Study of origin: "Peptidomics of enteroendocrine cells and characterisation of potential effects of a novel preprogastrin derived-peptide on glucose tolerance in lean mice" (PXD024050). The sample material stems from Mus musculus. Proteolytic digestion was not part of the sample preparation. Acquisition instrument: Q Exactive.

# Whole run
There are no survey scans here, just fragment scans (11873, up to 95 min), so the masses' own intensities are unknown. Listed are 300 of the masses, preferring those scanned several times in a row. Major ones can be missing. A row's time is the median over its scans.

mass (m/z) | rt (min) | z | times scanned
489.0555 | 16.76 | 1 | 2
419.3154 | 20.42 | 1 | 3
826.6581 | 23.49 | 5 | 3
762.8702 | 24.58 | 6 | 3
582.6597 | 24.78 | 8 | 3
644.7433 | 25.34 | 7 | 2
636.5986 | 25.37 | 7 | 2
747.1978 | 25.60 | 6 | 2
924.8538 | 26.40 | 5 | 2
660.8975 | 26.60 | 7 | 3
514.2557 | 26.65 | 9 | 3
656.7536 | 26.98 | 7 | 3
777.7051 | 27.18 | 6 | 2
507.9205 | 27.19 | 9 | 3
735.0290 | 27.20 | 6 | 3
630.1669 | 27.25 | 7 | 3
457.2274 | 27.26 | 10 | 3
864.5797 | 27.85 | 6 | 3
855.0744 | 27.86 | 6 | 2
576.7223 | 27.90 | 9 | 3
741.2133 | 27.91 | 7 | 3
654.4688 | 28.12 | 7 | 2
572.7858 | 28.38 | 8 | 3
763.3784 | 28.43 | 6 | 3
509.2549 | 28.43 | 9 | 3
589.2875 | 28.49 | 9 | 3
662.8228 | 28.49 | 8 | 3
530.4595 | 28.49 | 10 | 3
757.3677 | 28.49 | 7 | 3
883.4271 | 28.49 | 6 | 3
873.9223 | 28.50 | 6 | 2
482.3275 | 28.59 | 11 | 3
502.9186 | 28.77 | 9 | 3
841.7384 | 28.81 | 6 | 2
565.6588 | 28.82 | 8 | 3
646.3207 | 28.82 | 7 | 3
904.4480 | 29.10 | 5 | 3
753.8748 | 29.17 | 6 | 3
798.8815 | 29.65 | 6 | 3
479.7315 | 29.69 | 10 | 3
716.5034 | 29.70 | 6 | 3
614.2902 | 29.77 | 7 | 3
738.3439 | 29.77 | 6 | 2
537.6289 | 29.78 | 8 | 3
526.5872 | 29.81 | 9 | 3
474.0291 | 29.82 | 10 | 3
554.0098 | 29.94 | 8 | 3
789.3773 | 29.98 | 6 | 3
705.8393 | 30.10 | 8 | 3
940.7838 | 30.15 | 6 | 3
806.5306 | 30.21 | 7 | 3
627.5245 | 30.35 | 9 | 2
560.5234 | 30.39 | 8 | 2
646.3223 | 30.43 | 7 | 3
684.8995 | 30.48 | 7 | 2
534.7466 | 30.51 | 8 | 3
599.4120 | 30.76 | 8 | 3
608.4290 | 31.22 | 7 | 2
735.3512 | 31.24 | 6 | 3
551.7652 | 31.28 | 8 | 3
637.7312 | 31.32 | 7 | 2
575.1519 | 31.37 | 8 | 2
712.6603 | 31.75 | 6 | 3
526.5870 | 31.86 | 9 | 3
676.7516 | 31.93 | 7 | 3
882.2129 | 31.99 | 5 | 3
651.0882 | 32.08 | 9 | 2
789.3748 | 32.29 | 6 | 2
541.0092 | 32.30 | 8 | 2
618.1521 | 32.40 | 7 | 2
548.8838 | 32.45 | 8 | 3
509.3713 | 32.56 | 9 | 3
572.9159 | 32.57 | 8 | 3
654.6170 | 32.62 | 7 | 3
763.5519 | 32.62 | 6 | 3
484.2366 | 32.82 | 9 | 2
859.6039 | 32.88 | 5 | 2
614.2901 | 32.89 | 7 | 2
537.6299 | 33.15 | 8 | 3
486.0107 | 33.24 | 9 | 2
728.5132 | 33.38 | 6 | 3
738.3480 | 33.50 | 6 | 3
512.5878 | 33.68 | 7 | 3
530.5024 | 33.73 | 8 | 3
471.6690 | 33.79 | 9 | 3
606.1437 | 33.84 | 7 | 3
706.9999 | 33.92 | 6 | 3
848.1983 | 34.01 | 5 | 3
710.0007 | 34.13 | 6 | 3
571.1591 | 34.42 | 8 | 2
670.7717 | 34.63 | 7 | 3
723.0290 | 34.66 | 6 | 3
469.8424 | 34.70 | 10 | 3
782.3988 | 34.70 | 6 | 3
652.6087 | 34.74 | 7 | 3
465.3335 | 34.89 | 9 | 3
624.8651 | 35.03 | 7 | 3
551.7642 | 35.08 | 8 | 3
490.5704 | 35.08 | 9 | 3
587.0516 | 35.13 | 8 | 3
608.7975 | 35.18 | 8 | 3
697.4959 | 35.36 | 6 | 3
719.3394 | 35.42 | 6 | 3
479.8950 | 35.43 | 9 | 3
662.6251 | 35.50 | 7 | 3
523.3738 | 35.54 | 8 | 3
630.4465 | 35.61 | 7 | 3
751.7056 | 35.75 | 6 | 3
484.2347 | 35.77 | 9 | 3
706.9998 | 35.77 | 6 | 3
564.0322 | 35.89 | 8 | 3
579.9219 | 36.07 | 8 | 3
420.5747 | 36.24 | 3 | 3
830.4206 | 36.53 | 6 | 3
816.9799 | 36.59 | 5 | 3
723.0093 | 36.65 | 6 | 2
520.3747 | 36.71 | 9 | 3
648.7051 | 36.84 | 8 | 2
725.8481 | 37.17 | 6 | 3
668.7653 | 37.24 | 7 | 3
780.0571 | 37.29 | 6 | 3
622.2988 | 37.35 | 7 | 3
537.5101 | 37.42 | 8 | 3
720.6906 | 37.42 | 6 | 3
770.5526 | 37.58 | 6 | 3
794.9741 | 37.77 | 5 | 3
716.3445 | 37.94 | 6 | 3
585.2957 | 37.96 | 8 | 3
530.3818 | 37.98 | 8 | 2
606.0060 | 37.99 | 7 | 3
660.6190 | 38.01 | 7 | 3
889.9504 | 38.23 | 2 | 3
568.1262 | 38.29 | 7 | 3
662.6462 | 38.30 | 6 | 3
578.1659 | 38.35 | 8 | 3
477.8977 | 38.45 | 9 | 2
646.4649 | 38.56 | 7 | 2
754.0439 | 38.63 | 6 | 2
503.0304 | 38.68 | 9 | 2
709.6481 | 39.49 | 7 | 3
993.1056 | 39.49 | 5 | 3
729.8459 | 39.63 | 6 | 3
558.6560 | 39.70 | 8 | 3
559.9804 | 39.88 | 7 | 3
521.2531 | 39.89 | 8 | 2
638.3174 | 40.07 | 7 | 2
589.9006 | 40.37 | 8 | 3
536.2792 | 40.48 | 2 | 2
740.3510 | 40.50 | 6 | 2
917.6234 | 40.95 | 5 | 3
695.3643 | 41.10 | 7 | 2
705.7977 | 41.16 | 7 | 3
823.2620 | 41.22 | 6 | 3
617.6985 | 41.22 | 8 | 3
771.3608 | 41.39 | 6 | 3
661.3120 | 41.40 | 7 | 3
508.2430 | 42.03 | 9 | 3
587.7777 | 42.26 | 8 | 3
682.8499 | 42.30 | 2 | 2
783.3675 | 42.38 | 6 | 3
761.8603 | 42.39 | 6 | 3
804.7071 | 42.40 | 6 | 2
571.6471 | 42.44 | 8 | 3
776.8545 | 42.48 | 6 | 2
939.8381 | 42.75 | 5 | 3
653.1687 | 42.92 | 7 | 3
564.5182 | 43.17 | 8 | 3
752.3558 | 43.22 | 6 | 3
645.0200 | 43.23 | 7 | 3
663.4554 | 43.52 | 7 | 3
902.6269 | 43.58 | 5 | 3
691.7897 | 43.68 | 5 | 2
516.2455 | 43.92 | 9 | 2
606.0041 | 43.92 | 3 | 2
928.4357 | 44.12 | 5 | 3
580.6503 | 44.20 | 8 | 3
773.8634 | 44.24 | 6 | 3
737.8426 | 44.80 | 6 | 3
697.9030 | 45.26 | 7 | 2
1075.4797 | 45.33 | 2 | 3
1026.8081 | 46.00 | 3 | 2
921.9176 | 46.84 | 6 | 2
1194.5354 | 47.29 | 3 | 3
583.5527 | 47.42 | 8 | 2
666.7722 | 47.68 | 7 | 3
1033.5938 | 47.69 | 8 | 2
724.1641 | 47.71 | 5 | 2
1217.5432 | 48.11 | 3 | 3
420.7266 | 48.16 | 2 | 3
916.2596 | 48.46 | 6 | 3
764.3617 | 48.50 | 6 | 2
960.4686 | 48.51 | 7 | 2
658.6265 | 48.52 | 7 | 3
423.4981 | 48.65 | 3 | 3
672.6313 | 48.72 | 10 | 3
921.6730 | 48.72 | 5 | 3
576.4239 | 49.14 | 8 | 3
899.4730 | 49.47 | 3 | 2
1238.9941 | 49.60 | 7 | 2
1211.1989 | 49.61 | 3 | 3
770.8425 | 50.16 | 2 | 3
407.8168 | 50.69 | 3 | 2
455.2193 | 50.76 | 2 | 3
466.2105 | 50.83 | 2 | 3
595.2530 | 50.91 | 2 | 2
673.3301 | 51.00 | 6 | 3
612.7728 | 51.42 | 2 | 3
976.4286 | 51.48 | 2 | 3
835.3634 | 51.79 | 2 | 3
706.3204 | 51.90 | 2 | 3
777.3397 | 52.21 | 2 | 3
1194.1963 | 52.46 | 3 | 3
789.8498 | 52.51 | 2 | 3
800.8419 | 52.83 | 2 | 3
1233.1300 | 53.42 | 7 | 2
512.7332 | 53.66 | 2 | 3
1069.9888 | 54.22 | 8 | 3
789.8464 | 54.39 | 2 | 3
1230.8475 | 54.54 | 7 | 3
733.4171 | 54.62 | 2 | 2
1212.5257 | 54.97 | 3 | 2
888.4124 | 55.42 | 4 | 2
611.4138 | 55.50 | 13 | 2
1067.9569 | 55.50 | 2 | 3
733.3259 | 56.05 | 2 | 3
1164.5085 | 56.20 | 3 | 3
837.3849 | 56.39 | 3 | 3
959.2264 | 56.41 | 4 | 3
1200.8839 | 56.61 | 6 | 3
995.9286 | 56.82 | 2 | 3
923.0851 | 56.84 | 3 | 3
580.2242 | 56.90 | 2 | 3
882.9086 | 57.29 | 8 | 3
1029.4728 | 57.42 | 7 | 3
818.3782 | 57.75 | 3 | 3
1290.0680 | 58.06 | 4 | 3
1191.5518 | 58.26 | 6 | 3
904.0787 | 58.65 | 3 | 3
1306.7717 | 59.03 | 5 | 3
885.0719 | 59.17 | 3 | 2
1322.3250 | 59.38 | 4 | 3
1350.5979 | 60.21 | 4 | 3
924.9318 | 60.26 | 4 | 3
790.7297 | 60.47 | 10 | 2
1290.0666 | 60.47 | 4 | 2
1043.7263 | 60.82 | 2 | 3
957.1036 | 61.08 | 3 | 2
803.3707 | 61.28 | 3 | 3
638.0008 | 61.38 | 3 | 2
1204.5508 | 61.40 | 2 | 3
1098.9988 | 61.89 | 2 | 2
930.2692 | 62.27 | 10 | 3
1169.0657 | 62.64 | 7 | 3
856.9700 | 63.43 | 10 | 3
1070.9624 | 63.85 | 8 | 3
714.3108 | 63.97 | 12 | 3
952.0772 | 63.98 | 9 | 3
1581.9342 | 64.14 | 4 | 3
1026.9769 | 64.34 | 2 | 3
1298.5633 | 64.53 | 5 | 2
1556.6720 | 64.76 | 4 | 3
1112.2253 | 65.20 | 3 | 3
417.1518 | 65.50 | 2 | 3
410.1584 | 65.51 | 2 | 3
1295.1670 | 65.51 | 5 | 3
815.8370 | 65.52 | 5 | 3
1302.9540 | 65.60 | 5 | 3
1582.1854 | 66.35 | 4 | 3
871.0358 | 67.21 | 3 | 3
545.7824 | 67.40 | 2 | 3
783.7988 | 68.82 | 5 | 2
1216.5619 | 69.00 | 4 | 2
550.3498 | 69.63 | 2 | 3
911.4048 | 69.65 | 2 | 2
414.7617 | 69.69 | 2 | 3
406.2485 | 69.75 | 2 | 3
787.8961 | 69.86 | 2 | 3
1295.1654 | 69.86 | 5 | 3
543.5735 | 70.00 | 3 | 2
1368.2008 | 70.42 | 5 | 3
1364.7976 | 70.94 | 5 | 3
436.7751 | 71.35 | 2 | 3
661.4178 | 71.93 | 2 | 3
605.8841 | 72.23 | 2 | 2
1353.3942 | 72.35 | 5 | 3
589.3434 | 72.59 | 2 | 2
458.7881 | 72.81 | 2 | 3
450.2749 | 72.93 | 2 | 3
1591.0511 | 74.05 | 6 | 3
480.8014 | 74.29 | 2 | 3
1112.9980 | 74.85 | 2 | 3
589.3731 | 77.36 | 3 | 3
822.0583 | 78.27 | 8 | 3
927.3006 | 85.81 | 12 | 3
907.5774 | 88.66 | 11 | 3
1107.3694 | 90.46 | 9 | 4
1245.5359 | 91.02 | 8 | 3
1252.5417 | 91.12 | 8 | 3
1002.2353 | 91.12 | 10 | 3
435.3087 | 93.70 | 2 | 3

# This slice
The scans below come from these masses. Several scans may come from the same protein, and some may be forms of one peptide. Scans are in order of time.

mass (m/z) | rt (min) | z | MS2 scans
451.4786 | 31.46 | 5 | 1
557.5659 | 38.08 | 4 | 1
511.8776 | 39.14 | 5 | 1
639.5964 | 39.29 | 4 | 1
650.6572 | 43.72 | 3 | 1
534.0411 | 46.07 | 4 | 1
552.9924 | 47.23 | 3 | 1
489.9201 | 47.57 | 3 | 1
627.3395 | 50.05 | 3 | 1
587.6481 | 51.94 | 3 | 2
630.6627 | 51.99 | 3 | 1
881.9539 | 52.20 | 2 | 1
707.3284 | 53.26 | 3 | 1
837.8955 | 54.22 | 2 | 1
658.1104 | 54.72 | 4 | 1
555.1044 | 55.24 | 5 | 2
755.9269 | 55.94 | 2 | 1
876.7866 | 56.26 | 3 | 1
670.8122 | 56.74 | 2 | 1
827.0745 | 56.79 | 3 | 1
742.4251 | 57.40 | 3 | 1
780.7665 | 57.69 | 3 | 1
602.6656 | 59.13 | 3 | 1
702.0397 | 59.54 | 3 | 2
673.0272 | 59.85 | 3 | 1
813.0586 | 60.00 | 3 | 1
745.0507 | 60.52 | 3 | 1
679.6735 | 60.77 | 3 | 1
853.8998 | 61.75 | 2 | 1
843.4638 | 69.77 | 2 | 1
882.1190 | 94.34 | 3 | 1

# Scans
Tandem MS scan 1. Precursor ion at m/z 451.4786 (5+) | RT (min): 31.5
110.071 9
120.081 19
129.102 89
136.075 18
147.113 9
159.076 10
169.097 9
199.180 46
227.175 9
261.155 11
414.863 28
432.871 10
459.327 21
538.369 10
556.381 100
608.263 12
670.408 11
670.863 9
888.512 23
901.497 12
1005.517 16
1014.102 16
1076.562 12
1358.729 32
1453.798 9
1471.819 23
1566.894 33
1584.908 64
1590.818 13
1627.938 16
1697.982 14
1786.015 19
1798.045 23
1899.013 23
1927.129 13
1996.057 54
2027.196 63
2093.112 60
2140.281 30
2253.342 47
Interpretation: LITKAVSASKERGGVSLPALKK
Probability correct: 0.90
From: Histone H1.5 (H1-5, P43276)
Assignments: 147.113: y1 | 459.327: y4 | 556.381: y5 | 1627.938: y16 | 1798.045: y18 | 2027.196: y20 | 1014.102: y20²⁺ | 2140.281: y21 | 227.175: b2 | 1584.908: b16 | 1697.982: b17 | 129.102: y1-H2O | 1566.894: b16-H2O | 199.180: a2 | 159.076: internal SA | 169.097: internal PA

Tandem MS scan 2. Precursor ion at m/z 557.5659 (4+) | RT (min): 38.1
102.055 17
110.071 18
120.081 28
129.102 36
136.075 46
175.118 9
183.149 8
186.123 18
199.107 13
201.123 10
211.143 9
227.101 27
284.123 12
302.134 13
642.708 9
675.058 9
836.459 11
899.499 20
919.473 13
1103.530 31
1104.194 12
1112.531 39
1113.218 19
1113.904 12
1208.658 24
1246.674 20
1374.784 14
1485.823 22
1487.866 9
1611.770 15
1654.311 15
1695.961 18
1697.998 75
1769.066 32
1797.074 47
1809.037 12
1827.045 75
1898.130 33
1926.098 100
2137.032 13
Interpretation: VPEHGRKDTIIKPLLVEPEG
Probability correct: 0.90
From: Alpha-2-macroglobulin (A2M, Q7SIH1, Bos taurus), a common contaminant
Assignments: 302.134: y3 | 919.473: b8 | 1246.674: b11 | 1374.784: b12 | 1697.998: b15 | 1797.074: b16 | 1926.098: b17 | 642.708: b17³⁺ | 675.058: b18³⁺ | 284.123: y3-H2O | 1769.066: a16 | 102.055: immonium E | 110.071: immonium H

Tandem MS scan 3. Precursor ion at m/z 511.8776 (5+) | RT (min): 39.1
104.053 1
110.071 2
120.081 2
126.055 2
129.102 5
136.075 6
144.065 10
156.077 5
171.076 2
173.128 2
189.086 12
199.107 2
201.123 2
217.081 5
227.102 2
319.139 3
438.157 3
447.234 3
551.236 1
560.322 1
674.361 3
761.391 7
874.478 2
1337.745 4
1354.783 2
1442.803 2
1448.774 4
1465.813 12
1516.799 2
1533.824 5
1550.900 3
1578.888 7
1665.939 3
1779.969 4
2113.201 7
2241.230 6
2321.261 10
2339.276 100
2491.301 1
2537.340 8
Interpretation: DTPELQRIKKTQDQISNIKYH
Probability correct: 0.90
From: LIM and SH3 domain protein 1 (Lasp1, Q61792)
Assignments: 156.077: y1 | 319.139: y2 | 447.234: y3 | 560.322: y4 | 674.361: y5 | 761.391: y6 | 874.478: y7 | 2113.201: y17 | 2339.276: y19 | 217.081: b2 | 2321.261: y19-H2O | 189.086: a2 | 173.128: internal IS-CO | 199.107: internal TP | 201.123: internal IS | 227.102: internal PE | 110.071: immonium H | 136.075: immonium Y

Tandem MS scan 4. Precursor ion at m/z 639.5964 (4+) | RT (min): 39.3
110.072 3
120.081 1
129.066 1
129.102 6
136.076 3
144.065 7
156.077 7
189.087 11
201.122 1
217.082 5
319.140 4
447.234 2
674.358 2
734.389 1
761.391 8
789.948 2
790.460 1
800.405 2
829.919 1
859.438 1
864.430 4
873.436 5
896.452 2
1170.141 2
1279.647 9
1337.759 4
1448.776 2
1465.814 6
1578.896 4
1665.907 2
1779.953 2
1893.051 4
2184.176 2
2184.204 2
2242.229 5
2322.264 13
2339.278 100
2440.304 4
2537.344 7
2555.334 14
The same neutral mass as scan 3, at another charge and at about the same time. Shared peaks include scan 3's b2, y1, y2, y3, y5, y6 and y19.
Interpretation: DTPELQRIKKTQDQISNIKYH
Probability correct: 0.90
From: LIM and SH3 domain protein 1 (Lasp1, Q61792)
Assignments: 156.077: y1 | 319.140: y2 | 447.234: y3 | 674.358: y5 | 761.391: y6 | 2242.229: y18 | 2339.278: y19 | 1170.141: y19²⁺ | 2440.304: y20 | 217.082: b2 | 2322.264: y19-NH3 | 189.087: a2 | 201.122: internal IS | 110.072: immonium H | 136.076: immonium Y

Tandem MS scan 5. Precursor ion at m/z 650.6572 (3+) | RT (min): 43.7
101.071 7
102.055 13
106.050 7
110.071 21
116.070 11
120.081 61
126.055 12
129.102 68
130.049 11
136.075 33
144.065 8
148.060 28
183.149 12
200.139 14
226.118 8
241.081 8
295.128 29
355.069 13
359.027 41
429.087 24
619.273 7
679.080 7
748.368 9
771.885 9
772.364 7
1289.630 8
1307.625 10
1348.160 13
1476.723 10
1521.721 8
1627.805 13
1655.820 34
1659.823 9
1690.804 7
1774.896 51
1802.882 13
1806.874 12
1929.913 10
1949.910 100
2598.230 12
Interpretation: (ac)-TDSKYFTTNKKGEIFE
Probability correct: 0.90
From: AP-2 complex subunit beta (Ap2b1, Q9DBG3)
Assignments: 148.060: y1 | 295.128: y2 | 1476.723: y12 | 1806.874: y15 | 144.065: b1 | 1655.820: b14 | 1802.882: b15 | 130.049: y1-H2O | 241.081: b2-H2O | 619.273: b5-H2O | 116.070: a1 | 1774.896: a15 | 102.055: immonium E | 120.081: immonium F | 136.075: immonium Y

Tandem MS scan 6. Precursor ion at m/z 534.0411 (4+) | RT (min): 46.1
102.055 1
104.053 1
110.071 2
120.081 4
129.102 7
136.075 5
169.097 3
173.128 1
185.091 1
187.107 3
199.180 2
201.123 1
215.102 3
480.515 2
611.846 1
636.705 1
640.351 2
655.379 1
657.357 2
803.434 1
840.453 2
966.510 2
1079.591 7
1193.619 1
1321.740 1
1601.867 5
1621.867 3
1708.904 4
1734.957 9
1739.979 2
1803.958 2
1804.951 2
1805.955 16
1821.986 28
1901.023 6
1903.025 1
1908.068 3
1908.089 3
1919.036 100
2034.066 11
Interpretation: VDPSLTVRADITGRYSNRL
Probability correct: 0.90
From: Anterior gradient protein 2 homolog (Agr2, O88312) (or a close relative)
Assignments: 966.510: y8 | 1079.591: y9 | 1621.867: y14 | 1734.957: y15 | 1821.986: y16 | 1919.036: y17 | 640.351: y17³⁺ | 480.515: y17⁴⁺ | 2034.066: y18 | 215.102: b2 | 1804.951: y16-NH3 | 1901.023: y17-H2O | 187.107: a2 | 173.128: internal SL-CO | 185.091: internal PS | 201.123: internal SL | 136.075: immonium Y

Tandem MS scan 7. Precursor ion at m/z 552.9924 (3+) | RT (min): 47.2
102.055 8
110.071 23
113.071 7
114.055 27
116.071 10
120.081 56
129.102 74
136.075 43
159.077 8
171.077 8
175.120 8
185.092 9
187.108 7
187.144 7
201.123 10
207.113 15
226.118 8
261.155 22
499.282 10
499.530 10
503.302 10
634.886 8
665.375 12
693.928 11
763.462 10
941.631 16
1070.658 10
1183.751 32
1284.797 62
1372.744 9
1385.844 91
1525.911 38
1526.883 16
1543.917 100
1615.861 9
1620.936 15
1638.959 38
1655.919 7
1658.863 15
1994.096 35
Interpretation: (ac)-AGTTTIEAVKRKIQV
Probability correct: 0.99
From: Tropomyosin 3, related sequence 7 (Tpm3-rs7, D3Z2H9)
Assignments: 941.631: y8 | 1070.658: y9 | 1183.751: y10 | 1284.797: y11 | 1385.844: y12 | 1543.917: y14 | 114.055: b1 | 171.077: b2 | 1525.911: y14-H2O | 1526.883: y14-NH3 | 763.462: y14-H2O²⁺ | 159.077: internal GT | 102.055: immonium E

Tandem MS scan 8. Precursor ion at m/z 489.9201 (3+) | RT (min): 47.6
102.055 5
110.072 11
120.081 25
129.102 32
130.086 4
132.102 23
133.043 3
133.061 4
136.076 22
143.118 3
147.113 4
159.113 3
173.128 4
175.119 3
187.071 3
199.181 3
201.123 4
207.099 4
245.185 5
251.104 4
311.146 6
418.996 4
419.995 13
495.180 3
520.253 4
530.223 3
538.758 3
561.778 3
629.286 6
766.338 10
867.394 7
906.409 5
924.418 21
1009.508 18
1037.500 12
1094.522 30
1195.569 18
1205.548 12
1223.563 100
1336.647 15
Interpretation: RDEEVHTGLGELL
Probability correct: 0.99
From: Serpin H1 (Serpinh1, P19324)
Assignments: 132.102: y1 | 245.185: y2 | 530.223: b4 | 629.286: b5 | 867.394: b7 | 924.418: b8 | 1037.500: b9 | 1094.522: b10 | 1223.563: b11 | 1336.647: b12 | 906.409: b8-H2O | 538.758: b10-H2O²⁺ | 1205.548: b11-H2O | 1009.508: a9 | 1195.569: a11 | 187.071: internal GE | 102.055: immonium E | 110.072: immonium H

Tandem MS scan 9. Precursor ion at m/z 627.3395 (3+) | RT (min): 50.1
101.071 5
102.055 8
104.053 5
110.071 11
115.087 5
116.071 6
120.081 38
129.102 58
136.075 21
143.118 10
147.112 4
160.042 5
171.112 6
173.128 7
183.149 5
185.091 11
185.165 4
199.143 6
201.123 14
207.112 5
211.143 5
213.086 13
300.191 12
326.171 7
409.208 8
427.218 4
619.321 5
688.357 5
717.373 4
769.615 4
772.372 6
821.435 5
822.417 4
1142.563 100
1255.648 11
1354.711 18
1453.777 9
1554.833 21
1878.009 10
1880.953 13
Interpretation: DPITVVLPEEVSKDNPK
Probability correct: 0.99
From: Clusterin (Clu, Q06890)
Assignments: 147.112: y1 | 688.357: y6 | 1142.563: y10 | 1255.648: y11 | 1354.711: y12 | 1453.777: y13 | 1554.833: y14 | 213.086: b2 | 326.171: b3 | 427.218: b4 | 129.102: y1-H2O | 619.321: y11-H2O²⁺ | 409.208: b4-H2O | 185.091: a2 | 173.128: internal TV-CO | 183.149: internal PI-CO | 199.143: internal VV | 201.123: internal TV | 211.143: internal PI | 300.191: internal TVV | 102.055: immonium E

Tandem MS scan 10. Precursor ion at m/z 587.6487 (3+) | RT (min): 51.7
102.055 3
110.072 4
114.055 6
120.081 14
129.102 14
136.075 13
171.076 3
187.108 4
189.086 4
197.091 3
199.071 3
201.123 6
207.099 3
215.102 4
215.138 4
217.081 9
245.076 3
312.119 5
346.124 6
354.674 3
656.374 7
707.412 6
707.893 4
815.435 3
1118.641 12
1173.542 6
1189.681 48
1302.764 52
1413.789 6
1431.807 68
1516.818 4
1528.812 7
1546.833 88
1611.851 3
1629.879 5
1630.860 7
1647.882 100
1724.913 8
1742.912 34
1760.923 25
Interpretation: (ac)-ATDELASKLSRRLQM
Probability correct: 0.99
From: EF-hand domain-containing protein D2 (Efhd2, Q9D8Y0)
Assignments: 1118.641: y9 | 1189.681: y10 | 1302.764: y11 | 1431.807: y12 | 1546.833: y13 | 1647.882: y14 | 114.055: b1 | 215.102: b2 | 1413.789: y12-H2O | 707.893: y12-NH3²⁺ | 1528.812: y13-H2O | 1629.879: y14-H2O | 1630.860: y14-NH3 | 815.435: y14-H2O²⁺ | 197.091: b2-H2O | 312.119: b3-H2O | 187.108: a2 | 1760.923: precursor | 189.086: internal TD-CO | 199.071: internal TD-H2O | 201.123: internal LS | 217.081: internal TD | 245.076: internal DE | 346.124: internal TDE | 102.055: immonium E

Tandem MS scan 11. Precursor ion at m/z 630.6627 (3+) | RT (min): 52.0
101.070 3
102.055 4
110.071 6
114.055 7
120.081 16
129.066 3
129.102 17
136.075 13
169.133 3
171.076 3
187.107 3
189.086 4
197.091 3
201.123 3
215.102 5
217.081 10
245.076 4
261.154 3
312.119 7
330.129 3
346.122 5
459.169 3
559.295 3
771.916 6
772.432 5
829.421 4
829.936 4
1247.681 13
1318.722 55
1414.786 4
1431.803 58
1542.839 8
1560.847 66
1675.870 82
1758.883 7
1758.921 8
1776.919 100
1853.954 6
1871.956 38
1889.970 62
Relative to scan 10, this peptide measures about 129.04 Da heavier. The peaks in common include that scan's b1 and b2. Moved by the same mass: that scan's y9 to 1247.681 (y10 here), y10 to 1318.722 (y11 here), y11 to 1431.803 (y12 here), y12 to 1560.847 (y13 here), y13 to 1675.870 (y14 here).
Interpretation: (ac)-ATDELASKLSRRLQME
Probability correct: 0.90
From: EF-hand domain-containing protein D2 (Efhd2, Q9D8Y0)
Assignments: 1247.681: y10 | 1318.722: y11 | 1431.803: y12 | 1560.847: y13 | 1675.870: y14 | 559.295: y14³⁺ | 1776.919: y15 | 114.055: b1 | 215.102: b2 | 330.129: b3 | 459.169: b4 | 1414.786: y12-NH3 | 1542.839: y13-H2O | 771.916: y13-H2O²⁺ | 829.936: y14-NH3²⁺ | 1758.921: y15-H2O | 197.091: b2-H2O | 312.119: b3-H2O | 187.107: a2 | 1889.970: precursor | 189.086: internal TD-CO | 201.123: internal LS | 217.081: internal TD | 245.076: internal DE | 346.122: internal TDE | 101.070: immonium Q | 102.055: immonium E

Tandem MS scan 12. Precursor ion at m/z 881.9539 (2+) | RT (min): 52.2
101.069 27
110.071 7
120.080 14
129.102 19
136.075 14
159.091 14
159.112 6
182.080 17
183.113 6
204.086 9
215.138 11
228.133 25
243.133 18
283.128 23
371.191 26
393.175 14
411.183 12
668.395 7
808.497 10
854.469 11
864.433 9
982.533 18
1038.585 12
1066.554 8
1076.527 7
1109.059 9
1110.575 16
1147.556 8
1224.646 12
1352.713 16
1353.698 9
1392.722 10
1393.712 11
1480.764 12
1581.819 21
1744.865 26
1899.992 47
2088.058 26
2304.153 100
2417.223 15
Interpretation: IEQPIKVTEWQQTY
Probability correct: 0.99
From: Junction plakoglobin (Jup, Q02257)
Assignments: 182.080: y1 | 283.128: y2 | 411.183: y3 | 1392.722: y11 | 243.133: b2 | 371.191: b3 | 808.497: b7 | 1038.585: b9 | 1224.646: b10 | 1352.713: b11 | 1480.764: b12 | 1581.819: b13 | 393.175: y3-H2O | 215.138: a2 | 668.395: internal PIKVTE | 101.069: immonium Q | 136.075: immonium Y | 159.091: immonium W

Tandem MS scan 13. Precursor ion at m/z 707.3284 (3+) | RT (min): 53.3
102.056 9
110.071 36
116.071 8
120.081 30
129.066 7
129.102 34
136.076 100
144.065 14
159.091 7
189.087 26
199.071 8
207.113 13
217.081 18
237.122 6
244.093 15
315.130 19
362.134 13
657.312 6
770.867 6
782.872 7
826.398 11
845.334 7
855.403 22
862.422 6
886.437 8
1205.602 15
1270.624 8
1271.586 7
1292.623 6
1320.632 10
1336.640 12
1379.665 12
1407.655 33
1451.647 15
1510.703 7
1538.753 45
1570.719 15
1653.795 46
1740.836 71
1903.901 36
Interpretation: DTYSDGLRPPYPTADHMLA
Probability correct: 0.90
From: Junction plakoglobin (Jup, Q02257)
Assignments: 855.403: y8 | 1653.795: y15 | 1740.836: y16 | 1903.901: y17 | 217.081: b2 | 199.071: b2-H2O | 362.134: b3-H2O | 189.087: a2 | 110.071: immonium H | 136.076: immonium Y

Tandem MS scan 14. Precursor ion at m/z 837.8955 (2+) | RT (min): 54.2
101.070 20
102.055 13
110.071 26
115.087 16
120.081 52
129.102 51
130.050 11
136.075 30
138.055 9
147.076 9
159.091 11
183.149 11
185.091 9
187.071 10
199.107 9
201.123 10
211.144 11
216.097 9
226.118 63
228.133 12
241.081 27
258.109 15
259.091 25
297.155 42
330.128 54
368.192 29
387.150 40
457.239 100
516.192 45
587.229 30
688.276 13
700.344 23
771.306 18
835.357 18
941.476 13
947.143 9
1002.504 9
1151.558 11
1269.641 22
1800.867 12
Interpretation: (ac)-SEAGEATTGGTTLPQAAA
Probability correct: 0.90
From: Y-box-binding protein 3 (Ybx3, Q9JKB3)
Assignments: 457.239: y5 | 130.050: b1 | 259.091: b2 | 330.128: b3 | 387.150: b4 | 516.192: b5 | 587.229: b6 | 688.276: b7 | 241.081: b2-H2O | 771.306: b8-H2O | 102.055: a1 | 216.097: internal TGG | 258.109: internal EAG | 297.155: internal PQA | 368.192: internal PQAA | 101.070: immonium Q

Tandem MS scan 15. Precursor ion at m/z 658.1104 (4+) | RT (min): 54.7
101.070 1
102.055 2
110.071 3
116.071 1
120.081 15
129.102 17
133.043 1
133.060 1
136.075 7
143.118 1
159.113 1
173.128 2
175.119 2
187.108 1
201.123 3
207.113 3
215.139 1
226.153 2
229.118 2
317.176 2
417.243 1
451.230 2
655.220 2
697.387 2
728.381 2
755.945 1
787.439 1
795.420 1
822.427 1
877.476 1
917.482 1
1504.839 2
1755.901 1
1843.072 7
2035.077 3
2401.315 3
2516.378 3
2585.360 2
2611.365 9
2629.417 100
Interpretation: (ac)-ADDKDSLPKLKDLTFLKNQLER
Probability correct: 0.90
From: Predicted gene, 58354 (Gm58354, A0AAQ4VMW9)
Assignments: 175.119: y1 | 417.243: y3 | 787.439: y6 | 1504.839: y12 | 1843.072: y15 | 2401.315: y20 | 2516.378: y21 | 2629.417: precursor | 101.070: immonium Q | 102.055: immonium E | 120.081: immonium F

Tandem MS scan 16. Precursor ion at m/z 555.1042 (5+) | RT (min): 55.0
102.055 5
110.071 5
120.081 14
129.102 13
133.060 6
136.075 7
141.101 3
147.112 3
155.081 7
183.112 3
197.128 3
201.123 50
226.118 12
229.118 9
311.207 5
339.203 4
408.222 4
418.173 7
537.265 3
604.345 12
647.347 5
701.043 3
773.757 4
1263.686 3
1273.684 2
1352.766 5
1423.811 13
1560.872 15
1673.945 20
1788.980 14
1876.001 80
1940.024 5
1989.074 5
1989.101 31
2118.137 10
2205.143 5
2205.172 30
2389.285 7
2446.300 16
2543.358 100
Interpretation: DLPGALSELSDLHAHKLRVDPVNFK
Probability correct: 0.90
Assignments: 147.112: y1 | 408.222: y3 | 604.345: y5 | 1352.766: y11 | 1423.811: y12 | 1560.872: y13 | 1673.945: y14 | 1788.980: y15 | 1876.001: y16 | 1989.101: y17 | 2118.137: y18 | 2205.172: y19 | 2389.285: y21 | 2446.300: y22 | 2543.358: y23 | 229.118: b2 | 129.102: y1-H2O | 1263.686: y23-NH3²⁺ | 201.123: a2 | 155.081: internal PG | 197.128: internal PV | 226.118: internal PGA | 339.203: internal LPGA | 102.055: immonium E | 110.071: immonium H | 120.081: immonium F

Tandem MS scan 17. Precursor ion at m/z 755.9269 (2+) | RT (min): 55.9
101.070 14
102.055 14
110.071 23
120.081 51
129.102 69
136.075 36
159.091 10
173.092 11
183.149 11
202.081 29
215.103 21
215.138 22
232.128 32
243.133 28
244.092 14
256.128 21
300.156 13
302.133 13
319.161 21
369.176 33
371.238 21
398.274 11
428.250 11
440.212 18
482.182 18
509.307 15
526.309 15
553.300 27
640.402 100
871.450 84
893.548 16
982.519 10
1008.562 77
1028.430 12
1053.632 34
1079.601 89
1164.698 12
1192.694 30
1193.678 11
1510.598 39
Interpretation: LEGKVLPGVDALSNV
Probability correct: 0.99
From: Phosphoglycerate kinase 1 (Pgk1, P09411)
Assignments: 232.128: y2 | 319.161: y3 | 871.450: y9 | 243.133: b2 | 300.156: b3 | 428.250: b4 | 640.402: b6 | 893.548: b9 | 1008.562: b10 | 1079.601: b11 | 1192.694: b12 | 215.103: y2-NH3 | 302.133: y3-NH3 | 1193.678: y12-H2O | 509.307: b5-H2O | 215.138: a2 | 1164.698: a12 | 202.081: internal SN | 369.176: internal PGVD | 398.274: internal GKVL | 440.212: internal PGVDA | 553.300: internal PGVDAL | 102.055: immonium E

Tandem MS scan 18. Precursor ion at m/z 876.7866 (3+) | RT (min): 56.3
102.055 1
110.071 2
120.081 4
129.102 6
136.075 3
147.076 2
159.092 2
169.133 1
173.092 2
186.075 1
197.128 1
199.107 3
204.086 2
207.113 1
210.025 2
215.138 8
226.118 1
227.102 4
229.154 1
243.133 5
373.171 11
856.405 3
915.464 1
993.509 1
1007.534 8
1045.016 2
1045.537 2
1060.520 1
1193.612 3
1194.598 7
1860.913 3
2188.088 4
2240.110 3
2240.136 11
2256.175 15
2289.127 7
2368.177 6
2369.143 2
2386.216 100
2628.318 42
Interpretation: LEPTVIDEVRTGTYRQLFHPEQ
Probability correct: 0.90
From: Tubulin alpha-1A chain (Tuba1a, P68369) (or a close relative)
Assignments: 147.076: y1 | 373.171: y3 | 1860.913: y15 | 1045.016: y17²⁺ | 2188.088: y18 | 2289.127: y19 | 2386.216: y20 | 1193.612: y20²⁺ | 243.133: b2 | 2256.175: b19 | 2368.177: y20-H2O | 2369.143: y20-NH3 | 215.138: a2 | 2628.318: precursor | 199.107: internal PT | 227.102: internal EP | 102.055: immonium E | 110.071: immonium H | 120.081: immonium F | 136.075: immonium Y

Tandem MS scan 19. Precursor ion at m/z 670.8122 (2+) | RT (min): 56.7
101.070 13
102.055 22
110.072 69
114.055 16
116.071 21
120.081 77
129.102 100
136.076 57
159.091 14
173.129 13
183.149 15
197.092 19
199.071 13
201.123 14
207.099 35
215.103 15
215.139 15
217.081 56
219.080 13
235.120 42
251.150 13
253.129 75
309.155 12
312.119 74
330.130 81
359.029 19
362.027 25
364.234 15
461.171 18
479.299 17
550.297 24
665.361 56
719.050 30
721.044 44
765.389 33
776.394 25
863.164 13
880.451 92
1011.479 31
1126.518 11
Interpretation: (ac)-ATDMSQGELIHP
Probability correct: 0.99
From: Heterochromatin protein 1-binding protein 3 (Hp1bp3, Q3TEA8)
Assignments: 116.071: y1 | 253.129: y2 | 479.299: y4 | 665.361: y6 | 880.451: y8 | 1126.518: y10 | 114.055: b1 | 215.103: b2 | 330.130: b3 | 461.171: b4 | 235.120: y2-H2O | 776.394: y7-NH3 | 197.092: b2-H2O | 312.119: b3-H2O | 199.071: internal TD-H2O | 217.081: internal TD | 219.080: internal MS | 251.150: internal IH | 364.234: internal LIH | 101.070: immonium Q | 102.055: immonium E | 110.072: immonium H

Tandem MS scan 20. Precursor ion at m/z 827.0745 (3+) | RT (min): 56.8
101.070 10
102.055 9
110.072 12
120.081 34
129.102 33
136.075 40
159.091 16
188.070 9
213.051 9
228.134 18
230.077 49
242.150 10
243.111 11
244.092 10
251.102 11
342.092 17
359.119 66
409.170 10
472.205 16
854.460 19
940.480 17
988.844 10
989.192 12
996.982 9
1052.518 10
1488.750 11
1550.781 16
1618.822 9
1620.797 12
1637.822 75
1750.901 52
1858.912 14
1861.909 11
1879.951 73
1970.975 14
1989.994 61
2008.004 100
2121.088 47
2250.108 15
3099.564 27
Interpretation: DNELQELSTQGSRYINKEIQN
Probability correct: 0.90
From: Clusterin (Clu, Q06890)
Assignments: 1550.781: y13 | 1637.822: y14 | 1750.901: y15 | 1879.951: y16 | 940.480: y16²⁺ | 2008.004: y17 | 2121.088: y18 | 2250.108: y19 | 230.077: b2 | 359.119: b3 | 472.205: b4 | 243.111: y2-H2O | 244.092: y2-NH3 | 1620.797: y14-NH3 | 1989.994: y17-H2O | 213.051: b2-NH3 | 342.092: b3-NH3 | 228.134: internal IN | 242.150: internal LQ | 101.070: immonium Q | 102.055: immonium E | 136.075: immonium Y

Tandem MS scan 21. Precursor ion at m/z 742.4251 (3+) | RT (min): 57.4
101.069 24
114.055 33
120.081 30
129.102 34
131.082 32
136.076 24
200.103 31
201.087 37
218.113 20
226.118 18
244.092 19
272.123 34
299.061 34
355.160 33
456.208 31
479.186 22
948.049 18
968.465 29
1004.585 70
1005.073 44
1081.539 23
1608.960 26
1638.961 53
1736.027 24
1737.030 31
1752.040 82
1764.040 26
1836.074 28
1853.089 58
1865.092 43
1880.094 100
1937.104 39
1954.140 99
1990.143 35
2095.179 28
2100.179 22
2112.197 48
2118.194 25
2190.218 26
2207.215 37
Relative to scan 7, this peptide measures about 568.30 Da heavier. Recurring here: that scan's b1. Shifted by that mass: that scan's y11 to 1853.089 (y16 here), y12 to 1954.140 (y17 here), y14 to 2112.197 (y19 here).
Interpretation: (ac)-AGTTTIEAVKRKIQVLQQQA
Probability correct: 0.90
From: Tropomyosin 3, related sequence 7 (Tpm3-rs7, D3Z2H9)
Assignments: 218.113: y2 | 1853.089: y16 | 1954.140: y17 | 2112.197: y19 | 114.055: b1 | 272.123: b3 | 1638.961: b15 | 1752.040: b16 | 1880.094: b17 | 1004.585: b18²⁺ | 200.103: y2-H2O | 201.087: y2-NH3 | 1836.074: y16-NH3 | 1937.104: y17-NH3 | 2095.179: y19-NH3 | 355.160: b4-H2O | 456.208: b5-H2O | 1990.143: b18-H2O | 2118.194: b19-H2O

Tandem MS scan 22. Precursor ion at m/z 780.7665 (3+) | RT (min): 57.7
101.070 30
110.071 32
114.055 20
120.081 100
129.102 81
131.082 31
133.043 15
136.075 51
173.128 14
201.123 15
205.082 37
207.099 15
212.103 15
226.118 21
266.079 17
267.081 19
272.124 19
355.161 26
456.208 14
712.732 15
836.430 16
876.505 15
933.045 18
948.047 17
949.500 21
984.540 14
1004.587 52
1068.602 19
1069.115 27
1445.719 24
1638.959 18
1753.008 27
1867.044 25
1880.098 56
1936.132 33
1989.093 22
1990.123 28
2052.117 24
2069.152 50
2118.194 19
Compared with scan 21, this peptide measures about 115.02 Da heavier. Shared peaks include that scan's b1, b3, b15, b17 and b18²⁺. Moved by the same mass: that scan's y17 to 2069.152 (y18 here).
Interpretation: (ac)-AGTTTIEAVKRKIQVLQQQAD
Probability correct: 0.90
From: Tropomyosin 3, related sequence 7 (Tpm3-rs7, D3Z2H9)
Assignments: 205.082: y2 | 1867.044: y16 | 2069.152: y18 | 114.055: b1 | 272.124: b3 | 1638.959: b15 | 876.505: b16²⁺ | 1880.098: b17 | 1004.587: b18²⁺ | 1068.602: b19²⁺ | 2052.117: y18-NH3 | 355.161: b4-H2O | 456.208: b5-H2O | 1990.123: b18-H2O | 2118.194: b19-H2O | 101.070: immonium Q

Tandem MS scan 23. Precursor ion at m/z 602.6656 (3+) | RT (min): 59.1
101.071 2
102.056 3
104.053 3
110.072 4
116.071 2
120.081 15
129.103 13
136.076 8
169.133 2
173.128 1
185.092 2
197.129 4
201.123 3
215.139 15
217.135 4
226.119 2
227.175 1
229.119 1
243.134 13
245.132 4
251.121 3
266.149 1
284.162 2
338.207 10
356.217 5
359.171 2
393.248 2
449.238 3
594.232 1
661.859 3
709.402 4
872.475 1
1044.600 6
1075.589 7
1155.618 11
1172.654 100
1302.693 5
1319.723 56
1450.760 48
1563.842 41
Interpretation: ELLMFPSVYPGLRRQ
Probability correct: 0.90
From: Cadherin-1 (Cdh1, P09803)
Assignments: 1075.589: y9 | 1172.654: y10 | 1319.723: y11 | 1450.760: y12 | 1563.842: y13 | 243.134: b2 | 356.217: b3 | 709.402: y6-NH3 | 872.475: y7-NH3 | 1155.618: y10-NH3 | 1302.693: y11-NH3 | 338.207: b3-H2O | 102.056: a1 | 215.139: a2 | 185.092: internal PS | 217.135: internal LM-CO | 227.175: internal LL | 245.132: internal LM | 266.149: internal PSV-H2O | 284.162: internal PSV | 101.071: immonium Q | 104.053: immonium M | 120.081: immonium F | 136.076: immonium Y

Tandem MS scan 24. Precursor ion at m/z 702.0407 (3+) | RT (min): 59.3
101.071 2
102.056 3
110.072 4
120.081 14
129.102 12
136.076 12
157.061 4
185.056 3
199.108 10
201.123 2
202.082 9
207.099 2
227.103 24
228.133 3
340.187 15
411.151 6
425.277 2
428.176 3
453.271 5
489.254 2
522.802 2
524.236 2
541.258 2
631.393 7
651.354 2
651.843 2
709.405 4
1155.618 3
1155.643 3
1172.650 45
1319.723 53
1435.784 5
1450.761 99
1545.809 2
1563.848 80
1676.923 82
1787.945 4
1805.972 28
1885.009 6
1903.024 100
Against scan 23, this peptide measures about 298.13 Da heavier. Shared peaks include that scan's y10, y11, y12 and y13. Shifted by that mass: that scan's b2 to 541.258 (b5 here).
Interpretation: SNPELLMFPSVYPGLRRQ
Probability correct: 0.90
From: Cadherin-1 (Cdh1, P09803)
Assignments: 1172.650: y10 | 1319.723: y11 | 1450.761: y12 | 1563.848: y13 | 1676.923: y14 | 1805.972: y15 | 1903.024: y16 | 202.082: b2 | 428.176: b4 | 541.258: b5 | 709.405: y6-NH3 | 1155.618: y10-NH3 | 651.354: y11-H2O²⁺ | 651.843: y11-NH3²⁺ | 1787.945: y15-H2O | 1885.009: y16-H2O | 185.056: b2-NH3 | 411.151: b4-NH3 | 524.236: b5-NH3 | 199.108: internal PE-CO | 227.103: internal PE | 340.187: internal PEL | 453.271: internal PELL | 489.254: internal LMFP | 101.071: immonium Q | 102.056: immonium E | 120.081: immonium F | 136.076: immonium Y

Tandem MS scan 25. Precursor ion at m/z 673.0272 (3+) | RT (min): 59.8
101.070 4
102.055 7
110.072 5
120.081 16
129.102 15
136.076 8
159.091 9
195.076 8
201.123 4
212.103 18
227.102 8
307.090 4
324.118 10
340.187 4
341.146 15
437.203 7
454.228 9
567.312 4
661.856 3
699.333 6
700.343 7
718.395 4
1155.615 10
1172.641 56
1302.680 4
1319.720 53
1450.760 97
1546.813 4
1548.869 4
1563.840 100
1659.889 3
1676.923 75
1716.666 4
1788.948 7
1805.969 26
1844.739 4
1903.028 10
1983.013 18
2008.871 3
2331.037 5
Relative to scan 24, this peptide measures about 87.04 Da lighter. Shared peaks include that scan's y10, y11, y12, y13, y14, y15 and y16. Moved by the same mass: that scan's b5 to 454.228 (b4 here).
Interpretation: NPELLMFPSVYPGLRRQ
Probability correct: 0.90
From: Cadherin-1 (Cdh1, P09803)
Assignments: 1172.641: y10 | 1319.720: y11 | 1450.760: y12 | 1563.840: y13 | 1676.923: y14 | 1805.969: y15 | 1903.028: y16 | 212.103: b2 | 341.146: b3 | 454.228: b4 | 567.312: b5 | 1155.615: y10-NH3 | 1546.813: y13-NH3 | 1659.889: y14-NH3 | 1788.948: y15-NH3 | 195.076: b2-NH3 | 324.118: b3-NH3 | 437.203: b4-NH3 | 227.102: internal PE | 340.187: internal PEL | 101.070: immonium Q | 102.055: immonium E | 120.081: immonium F | 136.076: immonium Y

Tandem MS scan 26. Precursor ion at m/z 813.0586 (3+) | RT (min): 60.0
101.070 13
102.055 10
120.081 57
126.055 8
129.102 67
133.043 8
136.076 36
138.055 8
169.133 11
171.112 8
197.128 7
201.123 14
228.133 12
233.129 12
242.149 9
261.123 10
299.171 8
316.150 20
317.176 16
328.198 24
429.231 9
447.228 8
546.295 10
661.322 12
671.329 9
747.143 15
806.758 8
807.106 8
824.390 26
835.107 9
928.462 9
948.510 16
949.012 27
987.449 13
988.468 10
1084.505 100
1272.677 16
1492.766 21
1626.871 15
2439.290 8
Interpretation: SDILQNPLAENGTPYYDVSRNA
Probability correct: 0.90
From: VIP peptides (Vip, P32648)
Assignments: 447.228: y4 | 546.295: y5 | 661.322: y6 | 824.390: y7 | 987.449: y8 | 1084.505: y9 | 316.150: b3 | 429.231: b4 | 671.329: b6 | 101.070: immonium Q | 102.055: immonium E | 136.076: immonium Y

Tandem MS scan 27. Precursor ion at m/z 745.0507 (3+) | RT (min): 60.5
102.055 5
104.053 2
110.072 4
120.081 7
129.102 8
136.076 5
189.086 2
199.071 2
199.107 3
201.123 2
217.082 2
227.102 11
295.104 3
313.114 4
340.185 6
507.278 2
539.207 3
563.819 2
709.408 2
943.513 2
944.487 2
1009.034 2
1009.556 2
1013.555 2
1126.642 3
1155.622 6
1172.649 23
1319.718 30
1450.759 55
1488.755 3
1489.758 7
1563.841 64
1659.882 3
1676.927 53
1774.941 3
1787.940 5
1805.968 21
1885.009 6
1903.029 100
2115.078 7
Against scan 24, the neutral mass is about 129.03 Da heavier. Shared peaks include that scan's y10, y11, y12, y13, y14, y15 and y16.
Interpretation: ESNPELLMFPSVYPGLRRQ
Probability correct: 0.90
From: Cadherin-1 (Cdh1, P09803)
Assignments: 1172.649: y10 | 1319.718: y11 | 1450.759: y12 | 1563.841: y13 | 1676.927: y14 | 1805.968: y15 | 1903.029: y16 | 1009.034: y17²⁺ | 217.082: b2 | 709.408: y6-NH3 | 1155.622: y10-NH3 | 1885.009: y16-H2O | 199.071: b2-H2O | 313.114: b3-H2O | 539.207: b5-H2O | 102.055: a1 | 189.086: a2 | 199.107: internal PE-CO | 227.102: internal PE | 340.185: internal PEL | 104.053: immonium M | 120.081: immonium F | 136.076: immonium Y

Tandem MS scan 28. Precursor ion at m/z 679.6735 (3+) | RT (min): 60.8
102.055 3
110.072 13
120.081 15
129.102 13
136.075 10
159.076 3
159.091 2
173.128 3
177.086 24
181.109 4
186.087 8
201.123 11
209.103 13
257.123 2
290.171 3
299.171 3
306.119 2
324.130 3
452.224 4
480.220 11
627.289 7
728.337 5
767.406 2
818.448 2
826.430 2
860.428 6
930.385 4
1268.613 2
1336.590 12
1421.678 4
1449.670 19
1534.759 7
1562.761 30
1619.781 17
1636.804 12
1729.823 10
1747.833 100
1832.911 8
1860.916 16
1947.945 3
Interpretation: HADGVFTSDYSRLLGQISA
Probability correct: 0.99
From: VIP peptides (Vip, P32648)
Assignments: 177.086: y2 | 290.171: y3 | 209.103: b2 | 324.130: b3 | 480.220: b5 | 627.289: b6 | 728.337: b7 | 930.385: b9 | 1336.590: b12 | 1449.670: b13 | 1562.761: b14 | 1619.781: b15 | 1747.833: b16 | 1860.916: b17 | 1947.945: b18 | 159.076: y2-H2O | 306.119: b3-H2O | 1729.823: b16-H2O | 181.109: a2 | 452.224: a5 | 1421.678: a13 | 1534.759: a14 | 173.128: internal IS-CO | 186.087: internal GQ | 201.123: internal IS | 299.171: internal LGQ | 110.072: immonium H | 120.081: immonium F | 136.075: immonium Y

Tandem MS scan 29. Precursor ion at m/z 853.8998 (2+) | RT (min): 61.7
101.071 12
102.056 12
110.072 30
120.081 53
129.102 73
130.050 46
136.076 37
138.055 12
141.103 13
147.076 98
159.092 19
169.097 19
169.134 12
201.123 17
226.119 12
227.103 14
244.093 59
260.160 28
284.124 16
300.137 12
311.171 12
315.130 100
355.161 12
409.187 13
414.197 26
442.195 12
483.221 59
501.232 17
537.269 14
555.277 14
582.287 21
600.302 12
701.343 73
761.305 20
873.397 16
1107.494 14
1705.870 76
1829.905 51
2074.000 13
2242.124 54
Interpretation: DQAVSVSFGDPEGASLQ
Probability correct: 0.99
From: Alpha-defensin 24 (Defa24, Q5G865)
Assignments: 147.076: y1 | 260.160: y2 | 701.343: y7 | 873.397: y9 | 1107.494: y11 | 244.093: b2 | 315.130: b3 | 414.197: b4 | 501.232: b5 | 600.302: b6 | 130.050: y1-NH3 | 483.221: b5-H2O | 582.287: b6-H2O | 201.123: internal SL | 227.103: internal PE | 284.124: internal PEG | 355.161: internal PEGA | 442.195: internal PEGAS | 555.277: internal PEGASL | 101.071: immonium Q | 102.056: immonium E | 120.081: immonium F

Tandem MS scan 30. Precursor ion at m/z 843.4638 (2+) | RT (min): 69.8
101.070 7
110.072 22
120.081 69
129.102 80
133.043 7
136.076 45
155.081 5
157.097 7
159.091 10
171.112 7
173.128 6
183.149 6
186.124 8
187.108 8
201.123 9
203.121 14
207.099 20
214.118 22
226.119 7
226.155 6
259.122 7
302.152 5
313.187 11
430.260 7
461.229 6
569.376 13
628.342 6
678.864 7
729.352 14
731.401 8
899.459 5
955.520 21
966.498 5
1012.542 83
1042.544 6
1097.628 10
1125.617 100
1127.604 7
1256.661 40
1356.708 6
Interpretation: DVGSNKGAIIGLMVGGVV
Probability correct: 0.90
From: Amyloid-beta precursor protein (App, P12023)
Assignments: 430.260: y5 | 731.401: y8 | 729.352: b8 | 955.520: b10 | 1012.542: b11 | 1125.617: b12 | 1256.661: b13 | 313.187: y4-H2O | 187.108: a2 | 1097.628: a12 | 214.118: internal VGG | 302.152: internal GLM

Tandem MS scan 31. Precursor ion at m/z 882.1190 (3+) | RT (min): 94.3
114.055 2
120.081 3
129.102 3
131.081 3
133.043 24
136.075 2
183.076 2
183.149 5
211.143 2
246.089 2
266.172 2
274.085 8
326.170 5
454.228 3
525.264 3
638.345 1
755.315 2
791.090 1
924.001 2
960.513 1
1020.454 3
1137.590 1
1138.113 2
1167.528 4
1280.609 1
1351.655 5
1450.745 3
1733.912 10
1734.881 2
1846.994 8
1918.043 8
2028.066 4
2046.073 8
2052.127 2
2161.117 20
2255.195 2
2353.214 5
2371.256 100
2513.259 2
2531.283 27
Interpretation: (ac)-AC(cam)PLDQAIGLLVAIFHKYSGKEGD
Probability correct: 0.99
From: Protein S100-A6 (S100a6, P14069)
Assignments: 755.315: y7 | 1020.454: y9 | 1167.528: y10 | 1280.609: y11 | 1351.655: y12 | 1450.745: y13 | 1733.912: y16 | 1846.994: y17 | 924.001: y17²⁺ | 1918.043: y18 | 2046.073: y19 | 2161.117: y20 | 1137.590: y21²⁺ | 2371.256: y22 | 791.090: y22³⁺ | 2531.283: y23 | 114.055: b1 | 274.085: b2 | 2028.066: y19-H2O | 2353.214: y22-H2O | 2513.259: y23-H2O | 246.089: a2 | 183.149: internal PL-CO | 211.143: internal PL | 326.170: internal PLD | 454.228: internal PLDQ | 525.264: internal PLDQA | 638.345: internal PLDQAI | 120.081: immonium F | 133.043: immonium C(cam) | 136.075: immonium Y

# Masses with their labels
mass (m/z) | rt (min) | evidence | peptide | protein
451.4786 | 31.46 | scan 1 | LITKAVSASKERGGVSLPALKK | H1-5
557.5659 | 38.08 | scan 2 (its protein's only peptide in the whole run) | VPEHGRKDTIIKPLLVEPEG | A2M of Bos taurus, a contaminant (rests on one peptide)
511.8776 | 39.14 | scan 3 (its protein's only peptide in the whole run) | DTPELQRIKKTQDQISNIKYH | Lasp1 (rests on one peptide)
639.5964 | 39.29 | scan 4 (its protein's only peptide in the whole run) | DTPELQRIKKTQDQISNIKYH | Lasp1 (rests on one peptide)
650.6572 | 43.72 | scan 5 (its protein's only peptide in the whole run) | (ac)-TDSKYFTTNKKGEIFE | Ap2b1 (rests on one peptide)
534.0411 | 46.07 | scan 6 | VDPSLTVRADITGRYSNRL | Agr2 (or a close relative)
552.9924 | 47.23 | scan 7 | (ac)-AGTTTIEAVKRKIQV | Tpm3-rs7
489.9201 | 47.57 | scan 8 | RDEEVHTGLGELL | Serpinh1
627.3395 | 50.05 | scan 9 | DPITVVLPEEVSKDNPK | Clu
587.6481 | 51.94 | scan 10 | (ac)-ATDELASKLSRRLQM | Efhd2
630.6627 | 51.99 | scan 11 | (ac)-ATDELASKLSRRLQME | Efhd2
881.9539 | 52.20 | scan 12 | IEQPIKVTEWQQTY | Jup
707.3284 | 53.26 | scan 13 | DTYSDGLRPPYPTADHMLA | Jup
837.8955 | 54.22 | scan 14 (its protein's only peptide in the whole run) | (ac)-SEAGEATTGGTTLPQAAA | Ybx3 (rests on one peptide)
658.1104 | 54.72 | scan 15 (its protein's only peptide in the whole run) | (ac)-ADDKDSLPKLKDLTFLKNQLER | Predicted gene, 58354 (A0AAQ4VMW9) (rests on one peptide)
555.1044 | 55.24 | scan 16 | DLPGALSELSDLHAHKLRVDPVNFK | -
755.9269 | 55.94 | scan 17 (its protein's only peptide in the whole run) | LEGKVLPGVDALSNV | Pgk1 (rests on one peptide)
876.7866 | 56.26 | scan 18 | LEPTVIDEVRTGTYRQLFHPEQ | Tuba1a (or a close relative)
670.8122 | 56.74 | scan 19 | (ac)-ATDMSQGELIHP | Hp1bp3
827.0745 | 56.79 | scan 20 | DNELQELSTQGSRYINKEIQN | Clu
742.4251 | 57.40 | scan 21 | (ac)-AGTTTIEAVKRKIQVLQQQA | Tpm3-rs7
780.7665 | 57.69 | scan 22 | (ac)-AGTTTIEAVKRKIQVLQQQAD | Tpm3-rs7
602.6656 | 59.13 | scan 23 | ELLMFPSVYPGLRRQ | Cdh1
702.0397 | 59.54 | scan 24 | SNPELLMFPSVYPGLRRQ | Cdh1
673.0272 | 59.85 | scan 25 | NPELLMFPSVYPGLRRQ | Cdh1
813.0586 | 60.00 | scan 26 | SDILQNPLAENGTPYYDVSRNA | Vip
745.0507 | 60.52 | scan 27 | ESNPELLMFPSVYPGLRRQ | Cdh1
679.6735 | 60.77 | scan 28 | HADGVFTSDYSRLLGQISA | Vip
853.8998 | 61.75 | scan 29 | DQAVSVSFGDPEGASLQ | Defa24
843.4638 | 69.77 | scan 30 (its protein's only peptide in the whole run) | DVGSNKGAIIGLMVGGVV | App (rests on one peptide)
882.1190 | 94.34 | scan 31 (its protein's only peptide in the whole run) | (ac)-AC(cam)PLDQAIGLLVAIFHKYSGKEGD | S100a6 (rests on one peptide)

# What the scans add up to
- Scans 7, 21 and 22: 3 peptides of Tropomyosin 3, related sequence 7 (Tpm3-rs7, D3Z2H9). These scans cover residues 2-22 of its 248 residues.
- Scans 9 and 20: 2 peptides of Clusterin (Clu, Q06890). These scans cover residues 27-47 and 412-428 of its 448 residues.
- Scans 10 and 11: 2 peptides of EF-hand domain-containing protein D2 (Efhd2, Q9D8Y0). These scans cover residues 2-17 of its 240 residues.
- Scans 12 and 13: 2 peptides of Junction plakoglobin (Jup, Q02257). These scans cover residues 7-20 and 727-745 of its 745 residues.
- Scans 23, 24, 25 and 27: 4 peptides of Cadherin-1 (Cdh1, P09803). These scans cover residues 136-154 of its 884 residues.
- Scans 26 and 28: 2 peptides of VIP peptides (Vip, P32648). These scans cover residues 58-79 and 81-99 of its 170 residues.